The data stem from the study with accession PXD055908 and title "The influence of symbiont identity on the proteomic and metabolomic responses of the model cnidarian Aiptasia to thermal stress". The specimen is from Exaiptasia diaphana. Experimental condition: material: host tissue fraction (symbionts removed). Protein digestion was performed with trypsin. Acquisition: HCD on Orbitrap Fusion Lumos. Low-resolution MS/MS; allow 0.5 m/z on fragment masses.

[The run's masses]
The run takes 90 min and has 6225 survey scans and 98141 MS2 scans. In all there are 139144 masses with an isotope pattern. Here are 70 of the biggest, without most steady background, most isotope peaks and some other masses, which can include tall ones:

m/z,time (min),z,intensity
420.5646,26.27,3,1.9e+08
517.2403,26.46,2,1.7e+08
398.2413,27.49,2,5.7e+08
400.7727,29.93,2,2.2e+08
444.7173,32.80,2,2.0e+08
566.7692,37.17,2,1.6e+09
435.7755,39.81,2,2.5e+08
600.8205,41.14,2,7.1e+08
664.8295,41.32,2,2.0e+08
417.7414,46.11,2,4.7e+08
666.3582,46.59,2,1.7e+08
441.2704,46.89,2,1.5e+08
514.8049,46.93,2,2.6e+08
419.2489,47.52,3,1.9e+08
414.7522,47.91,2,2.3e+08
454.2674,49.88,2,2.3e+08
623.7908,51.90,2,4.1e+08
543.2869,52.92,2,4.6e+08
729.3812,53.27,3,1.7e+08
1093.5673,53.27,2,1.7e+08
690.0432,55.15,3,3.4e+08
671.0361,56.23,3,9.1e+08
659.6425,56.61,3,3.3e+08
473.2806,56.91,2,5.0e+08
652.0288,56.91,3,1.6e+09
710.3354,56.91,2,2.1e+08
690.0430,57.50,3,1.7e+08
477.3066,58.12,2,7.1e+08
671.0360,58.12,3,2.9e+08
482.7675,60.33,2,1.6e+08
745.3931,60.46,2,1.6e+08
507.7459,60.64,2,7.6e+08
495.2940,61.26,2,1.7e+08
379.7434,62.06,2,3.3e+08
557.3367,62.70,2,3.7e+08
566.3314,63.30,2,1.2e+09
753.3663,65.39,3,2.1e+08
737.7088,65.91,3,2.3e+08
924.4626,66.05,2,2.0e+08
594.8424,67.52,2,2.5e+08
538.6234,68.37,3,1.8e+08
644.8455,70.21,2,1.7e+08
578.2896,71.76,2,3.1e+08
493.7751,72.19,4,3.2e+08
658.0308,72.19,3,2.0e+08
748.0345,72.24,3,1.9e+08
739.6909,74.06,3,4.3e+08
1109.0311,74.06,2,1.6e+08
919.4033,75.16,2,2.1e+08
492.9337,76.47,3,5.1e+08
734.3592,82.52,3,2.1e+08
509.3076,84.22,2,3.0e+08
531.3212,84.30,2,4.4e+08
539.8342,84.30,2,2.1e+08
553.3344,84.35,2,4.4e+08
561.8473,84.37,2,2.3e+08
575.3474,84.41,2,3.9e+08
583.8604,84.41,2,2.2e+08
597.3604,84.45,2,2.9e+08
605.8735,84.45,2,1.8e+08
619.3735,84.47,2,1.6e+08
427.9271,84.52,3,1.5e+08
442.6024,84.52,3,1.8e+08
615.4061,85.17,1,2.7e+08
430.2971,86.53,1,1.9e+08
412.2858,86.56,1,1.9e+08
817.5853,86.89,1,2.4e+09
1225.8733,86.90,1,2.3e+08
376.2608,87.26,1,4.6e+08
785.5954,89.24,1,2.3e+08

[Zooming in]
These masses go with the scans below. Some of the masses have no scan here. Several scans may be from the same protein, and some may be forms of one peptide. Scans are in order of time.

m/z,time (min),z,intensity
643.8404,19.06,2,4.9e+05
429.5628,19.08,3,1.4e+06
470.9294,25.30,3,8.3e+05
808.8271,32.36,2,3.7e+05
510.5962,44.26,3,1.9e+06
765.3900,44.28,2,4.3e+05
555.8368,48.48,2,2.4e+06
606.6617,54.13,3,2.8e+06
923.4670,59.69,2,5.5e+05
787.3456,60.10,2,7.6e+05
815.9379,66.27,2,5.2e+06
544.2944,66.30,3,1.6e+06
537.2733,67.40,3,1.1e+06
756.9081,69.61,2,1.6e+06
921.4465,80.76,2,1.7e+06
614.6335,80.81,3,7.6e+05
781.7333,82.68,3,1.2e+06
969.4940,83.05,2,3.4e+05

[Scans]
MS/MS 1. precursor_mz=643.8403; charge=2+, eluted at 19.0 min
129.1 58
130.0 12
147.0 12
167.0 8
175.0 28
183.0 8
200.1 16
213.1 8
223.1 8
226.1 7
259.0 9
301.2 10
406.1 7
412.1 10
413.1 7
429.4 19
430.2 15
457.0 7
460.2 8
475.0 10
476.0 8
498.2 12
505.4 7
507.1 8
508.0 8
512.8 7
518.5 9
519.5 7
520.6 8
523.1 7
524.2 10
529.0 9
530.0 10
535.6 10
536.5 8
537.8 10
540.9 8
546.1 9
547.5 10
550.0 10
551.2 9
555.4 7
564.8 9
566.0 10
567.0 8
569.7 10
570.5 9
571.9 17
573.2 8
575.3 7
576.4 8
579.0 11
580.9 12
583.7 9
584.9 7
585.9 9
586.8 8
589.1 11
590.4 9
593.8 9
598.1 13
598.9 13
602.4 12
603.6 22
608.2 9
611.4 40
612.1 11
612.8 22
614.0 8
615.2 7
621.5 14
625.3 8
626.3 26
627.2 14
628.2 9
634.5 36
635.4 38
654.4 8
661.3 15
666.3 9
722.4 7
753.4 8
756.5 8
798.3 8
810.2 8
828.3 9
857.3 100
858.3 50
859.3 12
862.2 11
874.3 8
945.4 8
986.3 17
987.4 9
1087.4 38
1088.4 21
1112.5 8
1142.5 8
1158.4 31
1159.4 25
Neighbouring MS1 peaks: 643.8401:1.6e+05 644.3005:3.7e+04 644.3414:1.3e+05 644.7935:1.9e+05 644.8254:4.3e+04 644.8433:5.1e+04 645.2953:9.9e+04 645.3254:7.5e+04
Fragment annotation:
* 175.0 = y1
* 460.2 = y4
* 661.3 = y6
* 857.3 = y8
* 986.3 = y9
* 1087.4 = y10
* 1158.4 = y11
* 200.1 = b2
* 301.2 = b3
* 430.2 = b4
* 626.3 = b6
* 1112.5 = b11
* 183.0 = b2-NH3
* 412.1 = b4-H2O
* 608.2 = b6-H2O
* 634.5 = prec-H2O++
* 627.2 = b6 13C
* 858.3 = y8 13C
* 987.4 = y9 13C
* 1088.4 = y10 13C
* 1159.4 = y11 13C
Possible peptides:
- KATEPVSNVADR | 0.99
Protein: Uncharacterized protein (A0A913XPM8)

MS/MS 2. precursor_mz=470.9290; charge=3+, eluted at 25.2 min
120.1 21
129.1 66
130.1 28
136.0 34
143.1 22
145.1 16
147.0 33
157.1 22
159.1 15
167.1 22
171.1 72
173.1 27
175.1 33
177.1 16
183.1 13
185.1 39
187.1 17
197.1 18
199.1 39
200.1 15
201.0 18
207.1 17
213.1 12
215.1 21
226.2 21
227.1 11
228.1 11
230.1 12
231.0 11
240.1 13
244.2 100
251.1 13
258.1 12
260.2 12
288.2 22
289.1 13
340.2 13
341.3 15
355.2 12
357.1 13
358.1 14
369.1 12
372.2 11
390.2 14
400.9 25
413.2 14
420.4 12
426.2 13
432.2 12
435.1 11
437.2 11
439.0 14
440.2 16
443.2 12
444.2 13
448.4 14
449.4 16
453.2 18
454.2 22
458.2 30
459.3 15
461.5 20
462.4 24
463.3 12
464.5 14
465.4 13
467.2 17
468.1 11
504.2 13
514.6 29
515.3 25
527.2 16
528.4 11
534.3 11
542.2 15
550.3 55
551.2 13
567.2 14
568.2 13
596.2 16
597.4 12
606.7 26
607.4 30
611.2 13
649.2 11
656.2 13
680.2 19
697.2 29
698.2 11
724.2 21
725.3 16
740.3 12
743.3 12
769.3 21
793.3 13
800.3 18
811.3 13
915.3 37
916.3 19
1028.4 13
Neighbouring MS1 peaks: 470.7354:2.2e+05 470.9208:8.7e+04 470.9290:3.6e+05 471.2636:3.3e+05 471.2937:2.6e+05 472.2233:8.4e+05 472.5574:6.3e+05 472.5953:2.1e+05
Fragment annotation:
* 175.1 = y1
* 390.2 = y3
* 527.2 = y4
* 743.3 = y6
* 800.3 = y7
* 400.9 = y7++
* 915.3 = y8
* 458.2 = y8++
* 1028.4 = y9
* 514.6 = y9++
* 550.3 = y10++
* 606.7 = y11++
* 199.1 = b2
* 611.2 = b6
* 171.1 = a2
* 372.2 = y6++ or y3-H2O
* 916.3 = y8 13C
Possible peptides:
- VVIAIDGSEHSKR | 0.99
Protein: UspA domain-containing protein (A0A913Y067)

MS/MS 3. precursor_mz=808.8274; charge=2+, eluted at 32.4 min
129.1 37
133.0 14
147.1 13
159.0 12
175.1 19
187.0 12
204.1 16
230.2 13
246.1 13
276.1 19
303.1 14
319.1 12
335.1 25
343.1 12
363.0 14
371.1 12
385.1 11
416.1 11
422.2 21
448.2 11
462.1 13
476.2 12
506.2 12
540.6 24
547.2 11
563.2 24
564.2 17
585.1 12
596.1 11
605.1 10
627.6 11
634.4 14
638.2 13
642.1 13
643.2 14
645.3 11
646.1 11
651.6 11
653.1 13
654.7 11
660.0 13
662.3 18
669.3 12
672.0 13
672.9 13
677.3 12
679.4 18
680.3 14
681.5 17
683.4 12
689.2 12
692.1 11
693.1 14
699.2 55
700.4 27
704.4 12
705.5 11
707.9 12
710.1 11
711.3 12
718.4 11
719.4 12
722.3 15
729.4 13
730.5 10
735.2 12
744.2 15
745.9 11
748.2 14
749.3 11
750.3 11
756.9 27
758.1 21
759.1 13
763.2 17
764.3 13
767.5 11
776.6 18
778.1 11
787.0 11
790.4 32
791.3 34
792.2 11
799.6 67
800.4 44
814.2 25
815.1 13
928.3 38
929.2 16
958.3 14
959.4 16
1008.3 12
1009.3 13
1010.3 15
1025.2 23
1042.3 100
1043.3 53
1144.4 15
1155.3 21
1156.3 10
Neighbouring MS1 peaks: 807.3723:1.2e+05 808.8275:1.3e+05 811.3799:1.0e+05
Fragment annotation:
* 175.1 = y1
* 335.1 = y2
* 422.2 = y3
* 585.1 = y4
* 642.1 = y5
* 699.2 = y6
* 814.2 = y7
* 928.3 = y8
* 1042.3 = y9
* 1155.3 = y10
* 187.0 = b2
* 462.1 = b4
* 689.2 = b6
* 159.0 = a2
* 547.2 = a5
* 799.6 = prec-H2O++
* 700.4 = y6 13C
* 815.1 = y7 13C
* 929.2 = y8 13C
* 1043.3 = y9 13C
* 1156.3 = y10 13C
Possible peptides:
- VSDC[Carbamidomethyl]INNDGGYSC[Carbamidomethyl]R | 0.99
Protein: Sushi, von Willebrand factor type A, EGF and pentraxin domain-containing protein 1-like (A0A913XCR5)

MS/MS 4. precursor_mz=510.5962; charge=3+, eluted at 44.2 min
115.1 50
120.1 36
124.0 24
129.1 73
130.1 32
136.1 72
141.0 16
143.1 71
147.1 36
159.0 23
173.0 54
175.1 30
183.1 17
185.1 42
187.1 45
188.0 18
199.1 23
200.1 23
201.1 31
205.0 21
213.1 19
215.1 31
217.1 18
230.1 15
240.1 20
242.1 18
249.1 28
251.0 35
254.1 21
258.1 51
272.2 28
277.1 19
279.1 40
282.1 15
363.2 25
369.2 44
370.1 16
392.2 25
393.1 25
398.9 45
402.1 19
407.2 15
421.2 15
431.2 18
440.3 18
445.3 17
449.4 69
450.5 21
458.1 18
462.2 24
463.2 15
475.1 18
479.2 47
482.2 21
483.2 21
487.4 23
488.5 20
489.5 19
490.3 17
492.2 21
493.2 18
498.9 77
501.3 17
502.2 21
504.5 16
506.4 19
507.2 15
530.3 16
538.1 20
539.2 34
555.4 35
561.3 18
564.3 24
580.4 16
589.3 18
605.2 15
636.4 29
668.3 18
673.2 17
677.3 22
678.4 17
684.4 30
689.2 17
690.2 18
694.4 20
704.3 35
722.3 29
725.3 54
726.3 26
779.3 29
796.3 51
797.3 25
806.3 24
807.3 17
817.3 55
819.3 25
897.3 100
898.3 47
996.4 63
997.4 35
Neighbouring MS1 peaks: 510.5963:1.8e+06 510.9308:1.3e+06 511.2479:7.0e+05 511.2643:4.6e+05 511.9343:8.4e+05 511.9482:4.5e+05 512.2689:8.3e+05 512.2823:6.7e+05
Fragment annotation:
* 175.1 = y1
* 402.1 = y3
* 539.2 = y4
* 668.3 = y5
* 725.3 = y6
* 363.2 = y6++
* 796.3 = y7
* 398.9 = y7++
* 897.3 = y8
* 449.4 = y8++
* 996.4 = y9
* 498.9 = y9++
* 555.4 = y10++
* 694.4 = y12++
* 143.1 = b2
* 258.1 = b3
* 421.2 = b4
* 115.1 = a2
* 230.1 = a3
* 605.2 = a6
* 136.1 = imm. Y
* 726.3 = y6 13C
* 797.3 = y7 13C
* 898.3 = y8 13C
* 997.4 = y9 13C
Possible peptides:
- AADYIVTAGEHNLR | 0.99
Protein: Peptidase S1 domain-containing protein (A0A913XZG6)

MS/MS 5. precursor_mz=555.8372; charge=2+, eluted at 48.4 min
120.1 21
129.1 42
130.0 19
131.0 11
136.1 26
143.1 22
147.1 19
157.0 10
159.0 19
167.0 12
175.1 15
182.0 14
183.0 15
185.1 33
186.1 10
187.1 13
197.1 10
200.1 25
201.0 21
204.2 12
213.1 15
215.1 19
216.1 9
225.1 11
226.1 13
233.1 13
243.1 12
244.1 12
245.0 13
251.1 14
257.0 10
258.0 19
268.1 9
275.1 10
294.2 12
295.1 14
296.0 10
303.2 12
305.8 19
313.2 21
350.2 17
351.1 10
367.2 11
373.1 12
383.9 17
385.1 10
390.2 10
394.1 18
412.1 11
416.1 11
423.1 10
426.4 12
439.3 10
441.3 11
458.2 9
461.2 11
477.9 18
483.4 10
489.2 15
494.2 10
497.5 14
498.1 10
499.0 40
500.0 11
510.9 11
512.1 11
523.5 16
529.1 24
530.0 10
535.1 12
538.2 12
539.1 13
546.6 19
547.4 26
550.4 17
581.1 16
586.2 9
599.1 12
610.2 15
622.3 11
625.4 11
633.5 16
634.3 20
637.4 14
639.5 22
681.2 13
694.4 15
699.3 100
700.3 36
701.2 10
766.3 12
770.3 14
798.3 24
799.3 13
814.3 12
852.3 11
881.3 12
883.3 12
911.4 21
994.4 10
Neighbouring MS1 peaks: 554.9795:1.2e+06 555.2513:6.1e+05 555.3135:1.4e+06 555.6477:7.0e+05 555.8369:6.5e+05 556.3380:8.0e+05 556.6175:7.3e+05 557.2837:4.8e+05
Fragment annotation:
* 175.1 = y1
* 303.2 = y2
* 390.2 = y3
* 489.2 = y4
* 699.3 = y6
* 798.3 = y7
* 911.4 = y8
* 200.1 = b2
* 313.2 = b3
* 412.1 = b4
* 622.3 = b6
* 182.0 = b2-H2O
* 183.0 = b2-NH3
* 295.1 = b3-H2O
* 700.3 = y6 13C
* 799.3 = y7 13C
Possible peptides:
- QAIVPLVSQR | 0.99
Protein: Peptidase S1 domain-containing protein (A0A913XZG6)

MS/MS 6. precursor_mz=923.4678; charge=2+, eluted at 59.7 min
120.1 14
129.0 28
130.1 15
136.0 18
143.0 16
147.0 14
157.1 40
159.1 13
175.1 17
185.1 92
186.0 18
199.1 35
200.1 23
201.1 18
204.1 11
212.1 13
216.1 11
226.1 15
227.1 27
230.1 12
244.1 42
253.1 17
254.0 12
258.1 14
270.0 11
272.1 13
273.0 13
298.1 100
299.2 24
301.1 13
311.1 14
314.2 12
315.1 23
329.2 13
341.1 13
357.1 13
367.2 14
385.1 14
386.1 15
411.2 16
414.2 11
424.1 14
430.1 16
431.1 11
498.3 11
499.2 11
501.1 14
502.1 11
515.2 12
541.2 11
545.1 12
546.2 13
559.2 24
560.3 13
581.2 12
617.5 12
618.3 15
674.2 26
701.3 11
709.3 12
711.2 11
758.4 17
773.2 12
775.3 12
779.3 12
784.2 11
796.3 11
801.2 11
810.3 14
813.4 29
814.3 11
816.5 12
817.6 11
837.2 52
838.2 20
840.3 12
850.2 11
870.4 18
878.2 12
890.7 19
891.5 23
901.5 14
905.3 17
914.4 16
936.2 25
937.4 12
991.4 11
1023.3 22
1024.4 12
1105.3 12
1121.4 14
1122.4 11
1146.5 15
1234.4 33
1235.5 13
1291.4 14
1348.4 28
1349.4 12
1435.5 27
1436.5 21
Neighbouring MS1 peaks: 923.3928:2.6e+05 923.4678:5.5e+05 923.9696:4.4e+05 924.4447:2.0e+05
Fragment annotation:
* 147.0 = y1
* 244.1 = y2
* 315.1 = y3
* 430.1 = y4
* 559.2 = y5
* 674.2 = y6
* 837.2 = y7
* 936.2 = y8
* 1023.3 = y9
* 1234.4 = y11
* 1291.4 = y12
* 1348.4 = y13
* 1435.5 = y14
* 185.1 = b2
* 298.1 = b3
* 411.2 = b4
* 498.3 = b5
* 709.3 = b8
* 129.0 = y1-H2O
* 226.1 = y2-H2O
* 541.2 = y5-H2O
* 991.4 = b11-H2O
* 157.1 = a2
* 270.0 = a3
* 914.4 = prec-H2O++
* 136.0 = imm. Y
* 838.2 = y7 13C
* 1024.4 = y9 13C
* 1235.5 = y11 13C
* 1349.4 = y13 13C
* 1436.5 = y14 13C
Possible peptides:
- AIIISGGPNSVYDEDAPK | 0.99
Protein: GMP synthase (glutamine-hydrolyzing) (A0A913X9A4)

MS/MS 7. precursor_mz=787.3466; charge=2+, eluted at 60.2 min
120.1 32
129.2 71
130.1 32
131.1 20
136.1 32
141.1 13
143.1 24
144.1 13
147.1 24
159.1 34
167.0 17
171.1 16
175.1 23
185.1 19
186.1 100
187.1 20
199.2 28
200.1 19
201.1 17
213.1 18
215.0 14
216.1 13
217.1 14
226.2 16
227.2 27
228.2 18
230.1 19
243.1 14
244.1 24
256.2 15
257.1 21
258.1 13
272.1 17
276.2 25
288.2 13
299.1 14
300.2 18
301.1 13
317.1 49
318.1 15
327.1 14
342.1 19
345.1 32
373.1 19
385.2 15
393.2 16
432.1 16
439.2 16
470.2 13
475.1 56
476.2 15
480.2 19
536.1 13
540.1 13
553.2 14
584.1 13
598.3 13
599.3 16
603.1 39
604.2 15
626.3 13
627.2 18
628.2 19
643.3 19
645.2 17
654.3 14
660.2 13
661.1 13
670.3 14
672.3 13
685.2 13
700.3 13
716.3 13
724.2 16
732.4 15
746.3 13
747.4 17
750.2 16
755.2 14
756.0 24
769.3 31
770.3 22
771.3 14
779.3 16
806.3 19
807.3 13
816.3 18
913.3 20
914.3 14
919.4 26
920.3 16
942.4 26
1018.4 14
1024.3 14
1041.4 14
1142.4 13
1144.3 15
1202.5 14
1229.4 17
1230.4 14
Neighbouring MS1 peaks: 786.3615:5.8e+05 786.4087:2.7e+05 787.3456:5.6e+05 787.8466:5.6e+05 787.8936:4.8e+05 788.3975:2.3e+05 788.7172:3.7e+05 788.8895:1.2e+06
Fragment annotation:
* 475.1 = y4
* 603.1 = y5
* 750.2 = y6
* 913.3 = y7
* 1041.4 = y8
* 1142.4 = y9
* 1229.4 = y10
* 345.1 = b2
* 432.1 = b3
* 327.1 = b2-H2O
* 643.3 = b5-H2O
* 806.3 = b6-H2O
* 317.1 = a2
* 120.1 = imm. F
* 136.1 = imm. Y
* 476.2 = y4 13C
* 604.2 = y5 13C
* 914.3 = y7 13C
* 1230.4 = y10 13C
Possible peptides:
- [Carbamidomethyl]-TWSTQYFKPEDD | 0.75
Protein: Uncharacterized protein (A0A913XSN7), if the peptide is right

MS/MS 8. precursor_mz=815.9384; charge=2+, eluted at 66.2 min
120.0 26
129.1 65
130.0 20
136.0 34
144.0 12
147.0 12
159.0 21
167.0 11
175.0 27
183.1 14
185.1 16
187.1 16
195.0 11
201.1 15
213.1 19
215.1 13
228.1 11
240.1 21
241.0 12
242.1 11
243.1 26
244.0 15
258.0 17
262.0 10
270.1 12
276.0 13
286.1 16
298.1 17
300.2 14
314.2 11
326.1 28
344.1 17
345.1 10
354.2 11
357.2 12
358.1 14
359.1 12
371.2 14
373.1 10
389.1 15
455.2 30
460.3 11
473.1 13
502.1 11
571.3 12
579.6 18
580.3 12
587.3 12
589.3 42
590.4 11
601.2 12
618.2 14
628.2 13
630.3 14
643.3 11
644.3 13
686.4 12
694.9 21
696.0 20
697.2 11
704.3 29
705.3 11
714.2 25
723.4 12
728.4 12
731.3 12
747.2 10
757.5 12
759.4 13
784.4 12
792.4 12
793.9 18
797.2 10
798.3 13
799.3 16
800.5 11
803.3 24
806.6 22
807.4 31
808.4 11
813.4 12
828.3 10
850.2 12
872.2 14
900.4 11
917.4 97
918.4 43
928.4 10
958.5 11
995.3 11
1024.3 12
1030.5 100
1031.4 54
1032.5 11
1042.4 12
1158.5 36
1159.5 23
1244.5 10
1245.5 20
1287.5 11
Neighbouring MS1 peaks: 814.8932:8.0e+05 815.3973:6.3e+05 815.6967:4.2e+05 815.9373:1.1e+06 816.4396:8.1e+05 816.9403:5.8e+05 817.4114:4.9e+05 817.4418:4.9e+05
Fragment annotation:
* 175.0 = y1
* 276.0 = y2
* 389.1 = y3
* 589.3 = y5
* 704.3 = y6
* 803.3 = y7
* 917.4 = y8
* 1030.5 = y9
* 1158.5 = y10
* 1287.5 = y11
* 644.3 = y11++
* 694.9 = y12++
* 759.4 = y13++
* 243.1 = b2
* 344.1 = b3
* 473.1 = b4
* 601.2 = b5
* 714.2 = b6
* 828.3 = b7
* 1042.4 = b9
* 258.0 = y2-H2O
* 900.4 = y8-NH3
* 326.1 = b3-H2O
* 455.2 = b4-H2O or b8-H2O++
* 590.4 = y5 13C
* 705.3 = y6 13C
* 918.4 = y8 13C
* 1031.4 = y9 13C
* 1159.5 = y10 13C
Possible peptides:
- [Acetyl]-AETEKLNVDSIITR | 0.99
Protein: Serine/threonine-protein phosphatase (A0A913X2I6)

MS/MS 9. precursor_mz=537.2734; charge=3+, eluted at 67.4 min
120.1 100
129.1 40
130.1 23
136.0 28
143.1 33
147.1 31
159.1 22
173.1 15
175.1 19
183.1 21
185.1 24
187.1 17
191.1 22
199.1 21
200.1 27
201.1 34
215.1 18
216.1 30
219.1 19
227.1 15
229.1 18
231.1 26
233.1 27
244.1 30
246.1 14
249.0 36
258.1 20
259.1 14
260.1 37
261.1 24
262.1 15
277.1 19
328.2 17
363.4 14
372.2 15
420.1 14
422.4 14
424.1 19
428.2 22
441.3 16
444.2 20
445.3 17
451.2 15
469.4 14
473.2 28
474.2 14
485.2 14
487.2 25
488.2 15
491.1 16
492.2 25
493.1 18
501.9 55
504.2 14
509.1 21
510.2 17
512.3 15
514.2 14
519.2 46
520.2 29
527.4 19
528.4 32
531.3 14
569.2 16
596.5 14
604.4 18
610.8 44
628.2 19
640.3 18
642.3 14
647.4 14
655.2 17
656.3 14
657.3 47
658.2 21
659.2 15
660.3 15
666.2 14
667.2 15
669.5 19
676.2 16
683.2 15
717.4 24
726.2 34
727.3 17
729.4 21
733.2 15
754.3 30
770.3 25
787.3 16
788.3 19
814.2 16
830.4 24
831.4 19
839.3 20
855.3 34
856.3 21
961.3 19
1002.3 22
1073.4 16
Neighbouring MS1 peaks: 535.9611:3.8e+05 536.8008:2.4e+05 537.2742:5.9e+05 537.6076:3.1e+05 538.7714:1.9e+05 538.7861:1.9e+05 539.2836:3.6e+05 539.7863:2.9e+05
Fragment annotation:
* 147.1 = y1
* 260.1 = y2
* 569.2 = y4
* 640.3 = y5
* 754.3 = y6
* 855.3 = y7
* 428.2 = y7++
* 1002.3 = y8
* 501.9 = y8++
* 1073.4 = y9
* 610.8 = y10++
* 277.1 = b2
* 129.1 = y1-H2O
* 372.2 = b3-H2O
* 519.2 = b4-H2O
* 249.0 = a2
* 120.1 = imm. F
Possible peptides:
- EFIFAFTNAH[Carbamidomethyl]DIK | 0.55
- EFIFAFTNAHD[Carbamidomethyl]IK | 0.20
Protein: Uncharacterized protein (A0A913XPM8), if the peptide is right

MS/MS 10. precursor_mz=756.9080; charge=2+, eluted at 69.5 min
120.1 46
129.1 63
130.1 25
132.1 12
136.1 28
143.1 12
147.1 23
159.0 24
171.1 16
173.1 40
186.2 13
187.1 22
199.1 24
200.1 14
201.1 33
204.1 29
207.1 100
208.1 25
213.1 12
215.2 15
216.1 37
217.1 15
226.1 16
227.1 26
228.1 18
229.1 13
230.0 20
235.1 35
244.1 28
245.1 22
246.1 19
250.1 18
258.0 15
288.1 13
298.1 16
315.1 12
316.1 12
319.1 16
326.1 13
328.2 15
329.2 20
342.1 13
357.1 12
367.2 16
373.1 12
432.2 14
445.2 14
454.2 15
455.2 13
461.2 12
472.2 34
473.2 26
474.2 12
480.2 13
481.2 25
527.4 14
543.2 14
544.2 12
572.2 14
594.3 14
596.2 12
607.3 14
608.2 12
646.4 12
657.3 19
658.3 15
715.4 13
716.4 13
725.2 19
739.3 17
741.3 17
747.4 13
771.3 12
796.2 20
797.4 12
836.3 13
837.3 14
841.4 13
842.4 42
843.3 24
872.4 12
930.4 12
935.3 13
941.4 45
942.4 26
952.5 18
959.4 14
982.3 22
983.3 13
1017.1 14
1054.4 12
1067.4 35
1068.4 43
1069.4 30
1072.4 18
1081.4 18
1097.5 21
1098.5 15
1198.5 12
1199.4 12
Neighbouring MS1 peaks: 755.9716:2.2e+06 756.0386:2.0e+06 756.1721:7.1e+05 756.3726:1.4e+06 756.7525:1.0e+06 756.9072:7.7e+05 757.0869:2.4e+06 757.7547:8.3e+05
Fragment annotation:
* 147.1 = y1
* 204.1 = y2
* 367.2 = y3
* 481.2 = y4
* 594.3 = y5
* 741.3 = y6
* 842.4 = y7
* 941.4 = y8
* 1097.5 = y10
* 1198.5 = y11
* 201.1 = b2
* 315.1 = b3
* 473.2 = b5
* 572.2 = b6
* 129.1 = y1-H2O
* 187.1 = y2-NH3
* 298.1 = b3-NH3
* 173.1 = a2
* 445.2 = a5
* 120.1 = imm. F
* 136.1 = imm. Y
* 843.3 = y7 13C
* 942.4 = y8 13C
* 1098.5 = y10 13C
Possible peptides:
- SLNTGVVTFINYGK | 0.99
Protein: ADAM10 endopeptidase (A0A913X4R2)

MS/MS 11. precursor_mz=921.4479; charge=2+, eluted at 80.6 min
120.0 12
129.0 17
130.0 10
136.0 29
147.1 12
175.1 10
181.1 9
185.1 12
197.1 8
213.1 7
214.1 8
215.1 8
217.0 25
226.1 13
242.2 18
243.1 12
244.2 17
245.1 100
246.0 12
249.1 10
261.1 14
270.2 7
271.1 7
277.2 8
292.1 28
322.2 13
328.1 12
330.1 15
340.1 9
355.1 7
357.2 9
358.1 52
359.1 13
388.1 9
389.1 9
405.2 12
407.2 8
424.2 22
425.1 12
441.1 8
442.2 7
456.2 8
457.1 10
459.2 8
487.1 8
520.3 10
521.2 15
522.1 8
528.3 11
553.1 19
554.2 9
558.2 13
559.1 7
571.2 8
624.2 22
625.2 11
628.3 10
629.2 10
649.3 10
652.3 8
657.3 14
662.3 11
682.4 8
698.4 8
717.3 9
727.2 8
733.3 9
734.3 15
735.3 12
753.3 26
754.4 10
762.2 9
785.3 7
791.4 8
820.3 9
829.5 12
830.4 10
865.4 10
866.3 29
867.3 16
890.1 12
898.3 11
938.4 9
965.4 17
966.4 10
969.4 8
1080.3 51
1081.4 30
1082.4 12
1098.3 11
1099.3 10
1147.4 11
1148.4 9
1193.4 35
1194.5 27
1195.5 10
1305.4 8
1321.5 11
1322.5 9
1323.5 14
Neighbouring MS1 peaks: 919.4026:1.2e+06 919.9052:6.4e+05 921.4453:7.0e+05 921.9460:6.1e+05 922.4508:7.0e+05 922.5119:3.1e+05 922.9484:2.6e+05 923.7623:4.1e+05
Fragment annotation:
* 147.1 = y1
* 261.1 = y2
* 424.2 = y3
* 553.1 = y4
* 624.2 = y5
* 753.3 = y6
* 866.3 = y7
* 965.4 = y8
* 1080.3 = y9
* 1193.4 = y10
* 1321.5 = y11
* 245.1 = b2
* 358.1 = b3
* 521.2 = b4
* 649.3 = b5
* 762.2 = b6
* 129.0 = y1-H2O
* 407.2 = y3-NH3
* 652.3 = y11-H2O++
* 340.1 = b3-H2O
* 217.0 = a2
* 330.1 = a3
* 734.3 = a6
* 136.0 = imm. Y
* 359.1 = b3 13C
* 554.2 = y4 13C
* 625.2 = y5 13C
* 754.4 = y6 13C
* 867.3 = y7 13C
* 966.4 = y8 13C
* 1081.4 = y9 13C
* 1194.5 = y10 13C
* 1322.5 = y11 13C
Possible peptides:
- DEIYQIDVLEAEYNK | 0.99
Protein: Uncharacterized protein (A0A913XSN7)

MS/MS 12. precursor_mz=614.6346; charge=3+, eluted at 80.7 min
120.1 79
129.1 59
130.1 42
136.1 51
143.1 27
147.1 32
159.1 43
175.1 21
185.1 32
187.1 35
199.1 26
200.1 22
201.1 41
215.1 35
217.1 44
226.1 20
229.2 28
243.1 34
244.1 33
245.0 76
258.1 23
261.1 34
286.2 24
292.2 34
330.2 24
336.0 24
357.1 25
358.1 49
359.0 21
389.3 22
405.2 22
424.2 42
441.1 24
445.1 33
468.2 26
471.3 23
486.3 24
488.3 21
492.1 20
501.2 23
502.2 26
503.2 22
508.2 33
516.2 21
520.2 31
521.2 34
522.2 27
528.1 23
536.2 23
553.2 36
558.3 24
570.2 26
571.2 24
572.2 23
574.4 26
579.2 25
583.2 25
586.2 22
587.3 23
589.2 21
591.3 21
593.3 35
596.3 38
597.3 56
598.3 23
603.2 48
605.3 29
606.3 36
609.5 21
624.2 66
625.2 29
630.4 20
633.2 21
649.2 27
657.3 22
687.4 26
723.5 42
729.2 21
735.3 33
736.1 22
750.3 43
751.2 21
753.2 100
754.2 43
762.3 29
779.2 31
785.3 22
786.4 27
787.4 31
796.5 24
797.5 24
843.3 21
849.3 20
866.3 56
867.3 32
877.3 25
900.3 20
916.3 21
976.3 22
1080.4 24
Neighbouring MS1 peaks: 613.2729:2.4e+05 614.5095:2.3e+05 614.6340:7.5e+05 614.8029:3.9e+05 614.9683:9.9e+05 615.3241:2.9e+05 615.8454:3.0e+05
Same neutral mass as scan 11, in a different charge state and at about the same time. The peaks in common include scan 11's y1, y2, y3, y4, y5, y6, y7 and y9.
Fragment annotation:
* 147.1 = y1
* 261.1 = y2
* 424.2 = y3
* 553.2 = y4
* 624.2 = y5
* 753.2 = y6
* 866.3 = y7
* 1080.4 = y9
* 597.3 = y10++
* 245.0 = b2
* 358.1 = b3
* 521.2 = b4
* 649.2 = b5
* 762.3 = b6
* 877.3 = b7
* 243.1 = y2-H2O
* 217.1 = a2
* 330.2 = a3
* 536.2 = b9-H2O++ or y4-NH3
* 136.1 = imm. Y
* 625.2 = y5 13C
* 754.2 = y6 13C
* 867.3 = y7 13C
Possible peptides:
- DEIYQIDVLEAEYNK | 0.99
Protein: Uncharacterized protein (A0A913XSN7)

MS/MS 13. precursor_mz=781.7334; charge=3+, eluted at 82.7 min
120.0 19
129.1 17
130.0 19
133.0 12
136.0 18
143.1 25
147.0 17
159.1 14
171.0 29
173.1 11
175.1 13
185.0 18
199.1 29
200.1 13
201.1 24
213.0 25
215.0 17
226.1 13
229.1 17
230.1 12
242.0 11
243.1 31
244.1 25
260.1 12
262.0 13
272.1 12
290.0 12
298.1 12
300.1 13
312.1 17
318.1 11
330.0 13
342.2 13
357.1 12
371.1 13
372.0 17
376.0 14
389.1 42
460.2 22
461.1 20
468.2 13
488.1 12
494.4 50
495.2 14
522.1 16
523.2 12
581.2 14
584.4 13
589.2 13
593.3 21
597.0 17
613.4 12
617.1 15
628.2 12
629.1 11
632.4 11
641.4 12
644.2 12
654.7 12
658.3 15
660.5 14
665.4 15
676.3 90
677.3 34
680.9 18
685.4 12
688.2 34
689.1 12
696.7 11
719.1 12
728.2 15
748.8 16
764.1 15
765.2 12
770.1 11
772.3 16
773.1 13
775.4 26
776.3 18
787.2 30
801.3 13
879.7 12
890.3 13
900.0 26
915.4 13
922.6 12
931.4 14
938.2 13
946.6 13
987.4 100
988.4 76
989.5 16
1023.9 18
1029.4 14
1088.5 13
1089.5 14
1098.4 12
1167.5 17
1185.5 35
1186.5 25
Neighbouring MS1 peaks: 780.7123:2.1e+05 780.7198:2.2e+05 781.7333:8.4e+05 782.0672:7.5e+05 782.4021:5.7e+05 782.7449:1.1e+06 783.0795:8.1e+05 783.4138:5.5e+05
Fragment annotation:
* 147.0 = y1
* 260.1 = y2
* 522.1 = y4
* 676.3 = y6
* 775.4 = y7
* 890.3 = y8
* 987.4 = y9
* 494.4 = y9++
* 1088.5 = y10
* 1185.5 = y11
* 593.3 = y11++
* 229.1 = b2
* 389.1 = b3
* 488.1 = b4
* 617.1 = b5
* 688.2 = b6
* 787.2 = b7
* 1029.4 = b9
* 628.2 = b11++
* 130.0 = y1-NH3
* 243.1 = y2-NH3
* 342.2 = y3-NH3
* 371.1 = b3-H2O
* 460.2 = a4
* 589.2 = a5
* 658.3 = y6-H2O or y12++
* 136.0 = imm. Y
* 677.3 = y6 13C
* 689.1 = b6 13C
* 988.4 = y9 13C
* 1186.5 = y11 13C
Possible peptides:
- VEC[Carbamidomethyl]VEAVLEEPTPDVPGYVLK | 0.99
Protein: Uncharacterized protein (A0A913XSN7)

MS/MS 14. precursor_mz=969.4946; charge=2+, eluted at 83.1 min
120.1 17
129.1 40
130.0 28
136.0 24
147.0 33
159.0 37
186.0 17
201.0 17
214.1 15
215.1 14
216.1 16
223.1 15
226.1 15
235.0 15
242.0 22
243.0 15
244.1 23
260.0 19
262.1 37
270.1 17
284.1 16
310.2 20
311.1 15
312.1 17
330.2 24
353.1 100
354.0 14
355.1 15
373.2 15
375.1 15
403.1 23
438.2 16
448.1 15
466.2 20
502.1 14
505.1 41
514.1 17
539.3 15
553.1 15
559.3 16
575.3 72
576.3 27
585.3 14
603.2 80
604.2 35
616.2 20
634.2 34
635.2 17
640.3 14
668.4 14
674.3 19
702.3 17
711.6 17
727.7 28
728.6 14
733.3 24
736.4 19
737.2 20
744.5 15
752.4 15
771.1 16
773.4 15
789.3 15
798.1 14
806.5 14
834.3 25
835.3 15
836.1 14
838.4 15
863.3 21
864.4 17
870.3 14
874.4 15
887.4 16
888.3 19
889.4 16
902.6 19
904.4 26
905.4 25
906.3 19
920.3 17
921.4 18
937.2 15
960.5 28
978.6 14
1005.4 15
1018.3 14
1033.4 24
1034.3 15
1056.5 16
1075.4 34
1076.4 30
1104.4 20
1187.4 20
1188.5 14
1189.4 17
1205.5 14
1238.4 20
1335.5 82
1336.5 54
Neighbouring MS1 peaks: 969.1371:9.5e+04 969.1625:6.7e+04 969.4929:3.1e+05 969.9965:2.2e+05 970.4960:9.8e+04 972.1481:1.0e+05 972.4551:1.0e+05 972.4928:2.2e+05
Fragment annotation:
* 147.0 = y1
* 262.1 = y2
* 448.1 = y3
* 505.1 = y4
* 634.2 = y5
* 733.3 = y6
* 834.3 = y7
* 905.4 = y8
* 1018.3 = y9
* 1075.4 = y10
* 1238.4 = y11
* 1335.5 = y12
* 668.4 = y12++
* 353.1 = b3
* 466.2 = b4
* 603.2 = b5
* 863.3 = b7
* 920.3 = b8
* 1033.4 = b9
* 1104.4 = b10
* 1205.5 = b11
* 129.1 = y1-H2O
* 244.1 = y2-H2O
* 888.3 = y8-NH3
* 585.3 = b5-H2O
* 1187.4 = b11-H2O
* 438.2 = a4
* 575.3 = a5
* 960.5 = prec-H2O++
* 136.0 = imm. Y
* 159.0 = imm. W
* 354.0 = b3 13C
* 604.2 = b5 13C
* 635.2 = y5 13C
* 835.3 = y7 13C
* 1034.3 = b9 13C
* 1336.5 = y12 13C
Possible peptides:
- [Gln->pyro-Glu]-QIQLHPYGLATVEGWDK | 0.99
Protein: UspA domain-containing protein (A0A913Y067)

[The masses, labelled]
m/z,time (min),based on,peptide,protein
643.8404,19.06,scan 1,KATEPVSNVADR,Uncharacterized protein (A0A913XPM8)
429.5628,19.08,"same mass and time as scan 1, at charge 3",KATEPVSNVADR,Uncharacterized protein (A0A913XPM8)
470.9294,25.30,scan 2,VVIAIDGSEHSKR,UspA domain-containing protein (A0A913Y067)
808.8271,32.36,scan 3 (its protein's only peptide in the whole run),VSDC[Carbamidomethyl]INNDGGYSC[Carbamidomethyl]R,"Sushi, von Willebrand factor type A, EGF and pentraxin domain-containing protein 1-like (A0A913XCR5) (rests on one peptide)"
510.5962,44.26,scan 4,AADYIVTAGEHNLR,Peptidase S1 domain-containing protein (A0A913XZG6)
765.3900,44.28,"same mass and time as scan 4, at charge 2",AADYIVTAGEHNLR,Peptidase S1 domain-containing protein (A0A913XZG6)
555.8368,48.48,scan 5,QAIVPLVSQR,Peptidase S1 domain-containing protein (A0A913XZG6)
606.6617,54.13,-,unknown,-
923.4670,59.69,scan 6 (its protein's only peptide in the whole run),AIIISGGPNSVYDEDAPK,GMP synthase (glutamine-hydrolyzing) (A0A913X9A4) (rests on one peptide)
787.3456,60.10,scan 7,[Carbamidomethyl]-TWSTQYFKPEDD (uncertain),"Uncharacterized protein (A0A913XSN7), if the peptide is right"
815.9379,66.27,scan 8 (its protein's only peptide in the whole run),[Acetyl]-AETEKLNVDSIITR,Serine/threonine-protein phosphatase (A0A913X2I6) (rests on one peptide)
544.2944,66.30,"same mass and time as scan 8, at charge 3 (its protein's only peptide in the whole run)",[Acetyl]-AETEKLNVDSIITR,Serine/threonine-protein phosphatase (A0A913X2I6) (rests on one peptide)
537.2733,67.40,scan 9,EFIFAFTNAH[Carbamidomethyl]DIK (uncertain),"Uncharacterized protein (A0A913XPM8), if the peptide is right"
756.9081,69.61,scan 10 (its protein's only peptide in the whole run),SLNTGVVTFINYGK,ADAM10 endopeptidase (A0A913X4R2) (rests on one peptide)
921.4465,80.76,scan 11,DEIYQIDVLEAEYNK,Uncharacterized protein (A0A913XSN7)
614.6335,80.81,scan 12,DEIYQIDVLEAEYNK,Uncharacterized protein (A0A913XSN7)
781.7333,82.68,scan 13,VEC[Carbamidomethyl]VEAVLEEPTPDVPGYVLK,Uncharacterized protein (A0A913XSN7)
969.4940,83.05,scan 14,[Gln->pyro-Glu]-QIQLHPYGLATVEGWDK,UspA domain-containing protein (A0A913Y067)

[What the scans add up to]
- Scans 2 and 14: 2 peptides of UspA domain-containing protein (A0A913Y067). These scans cover residues 14-26 and 54-70 of its 171 residues.
- Scans 4 and 5: 2 peptides of Peptidase S1 domain-containing protein (A0A913XZG6). These scans cover residues 82-95 and 179-188 of its 269 residues.
- Scans 11, 12 and 13: 2 peptides of Uncharacterized protein (A0A913XSN7). These scans cover residues 111-131 and 184-198 of its 242 residues. Scan 7 may belong here too.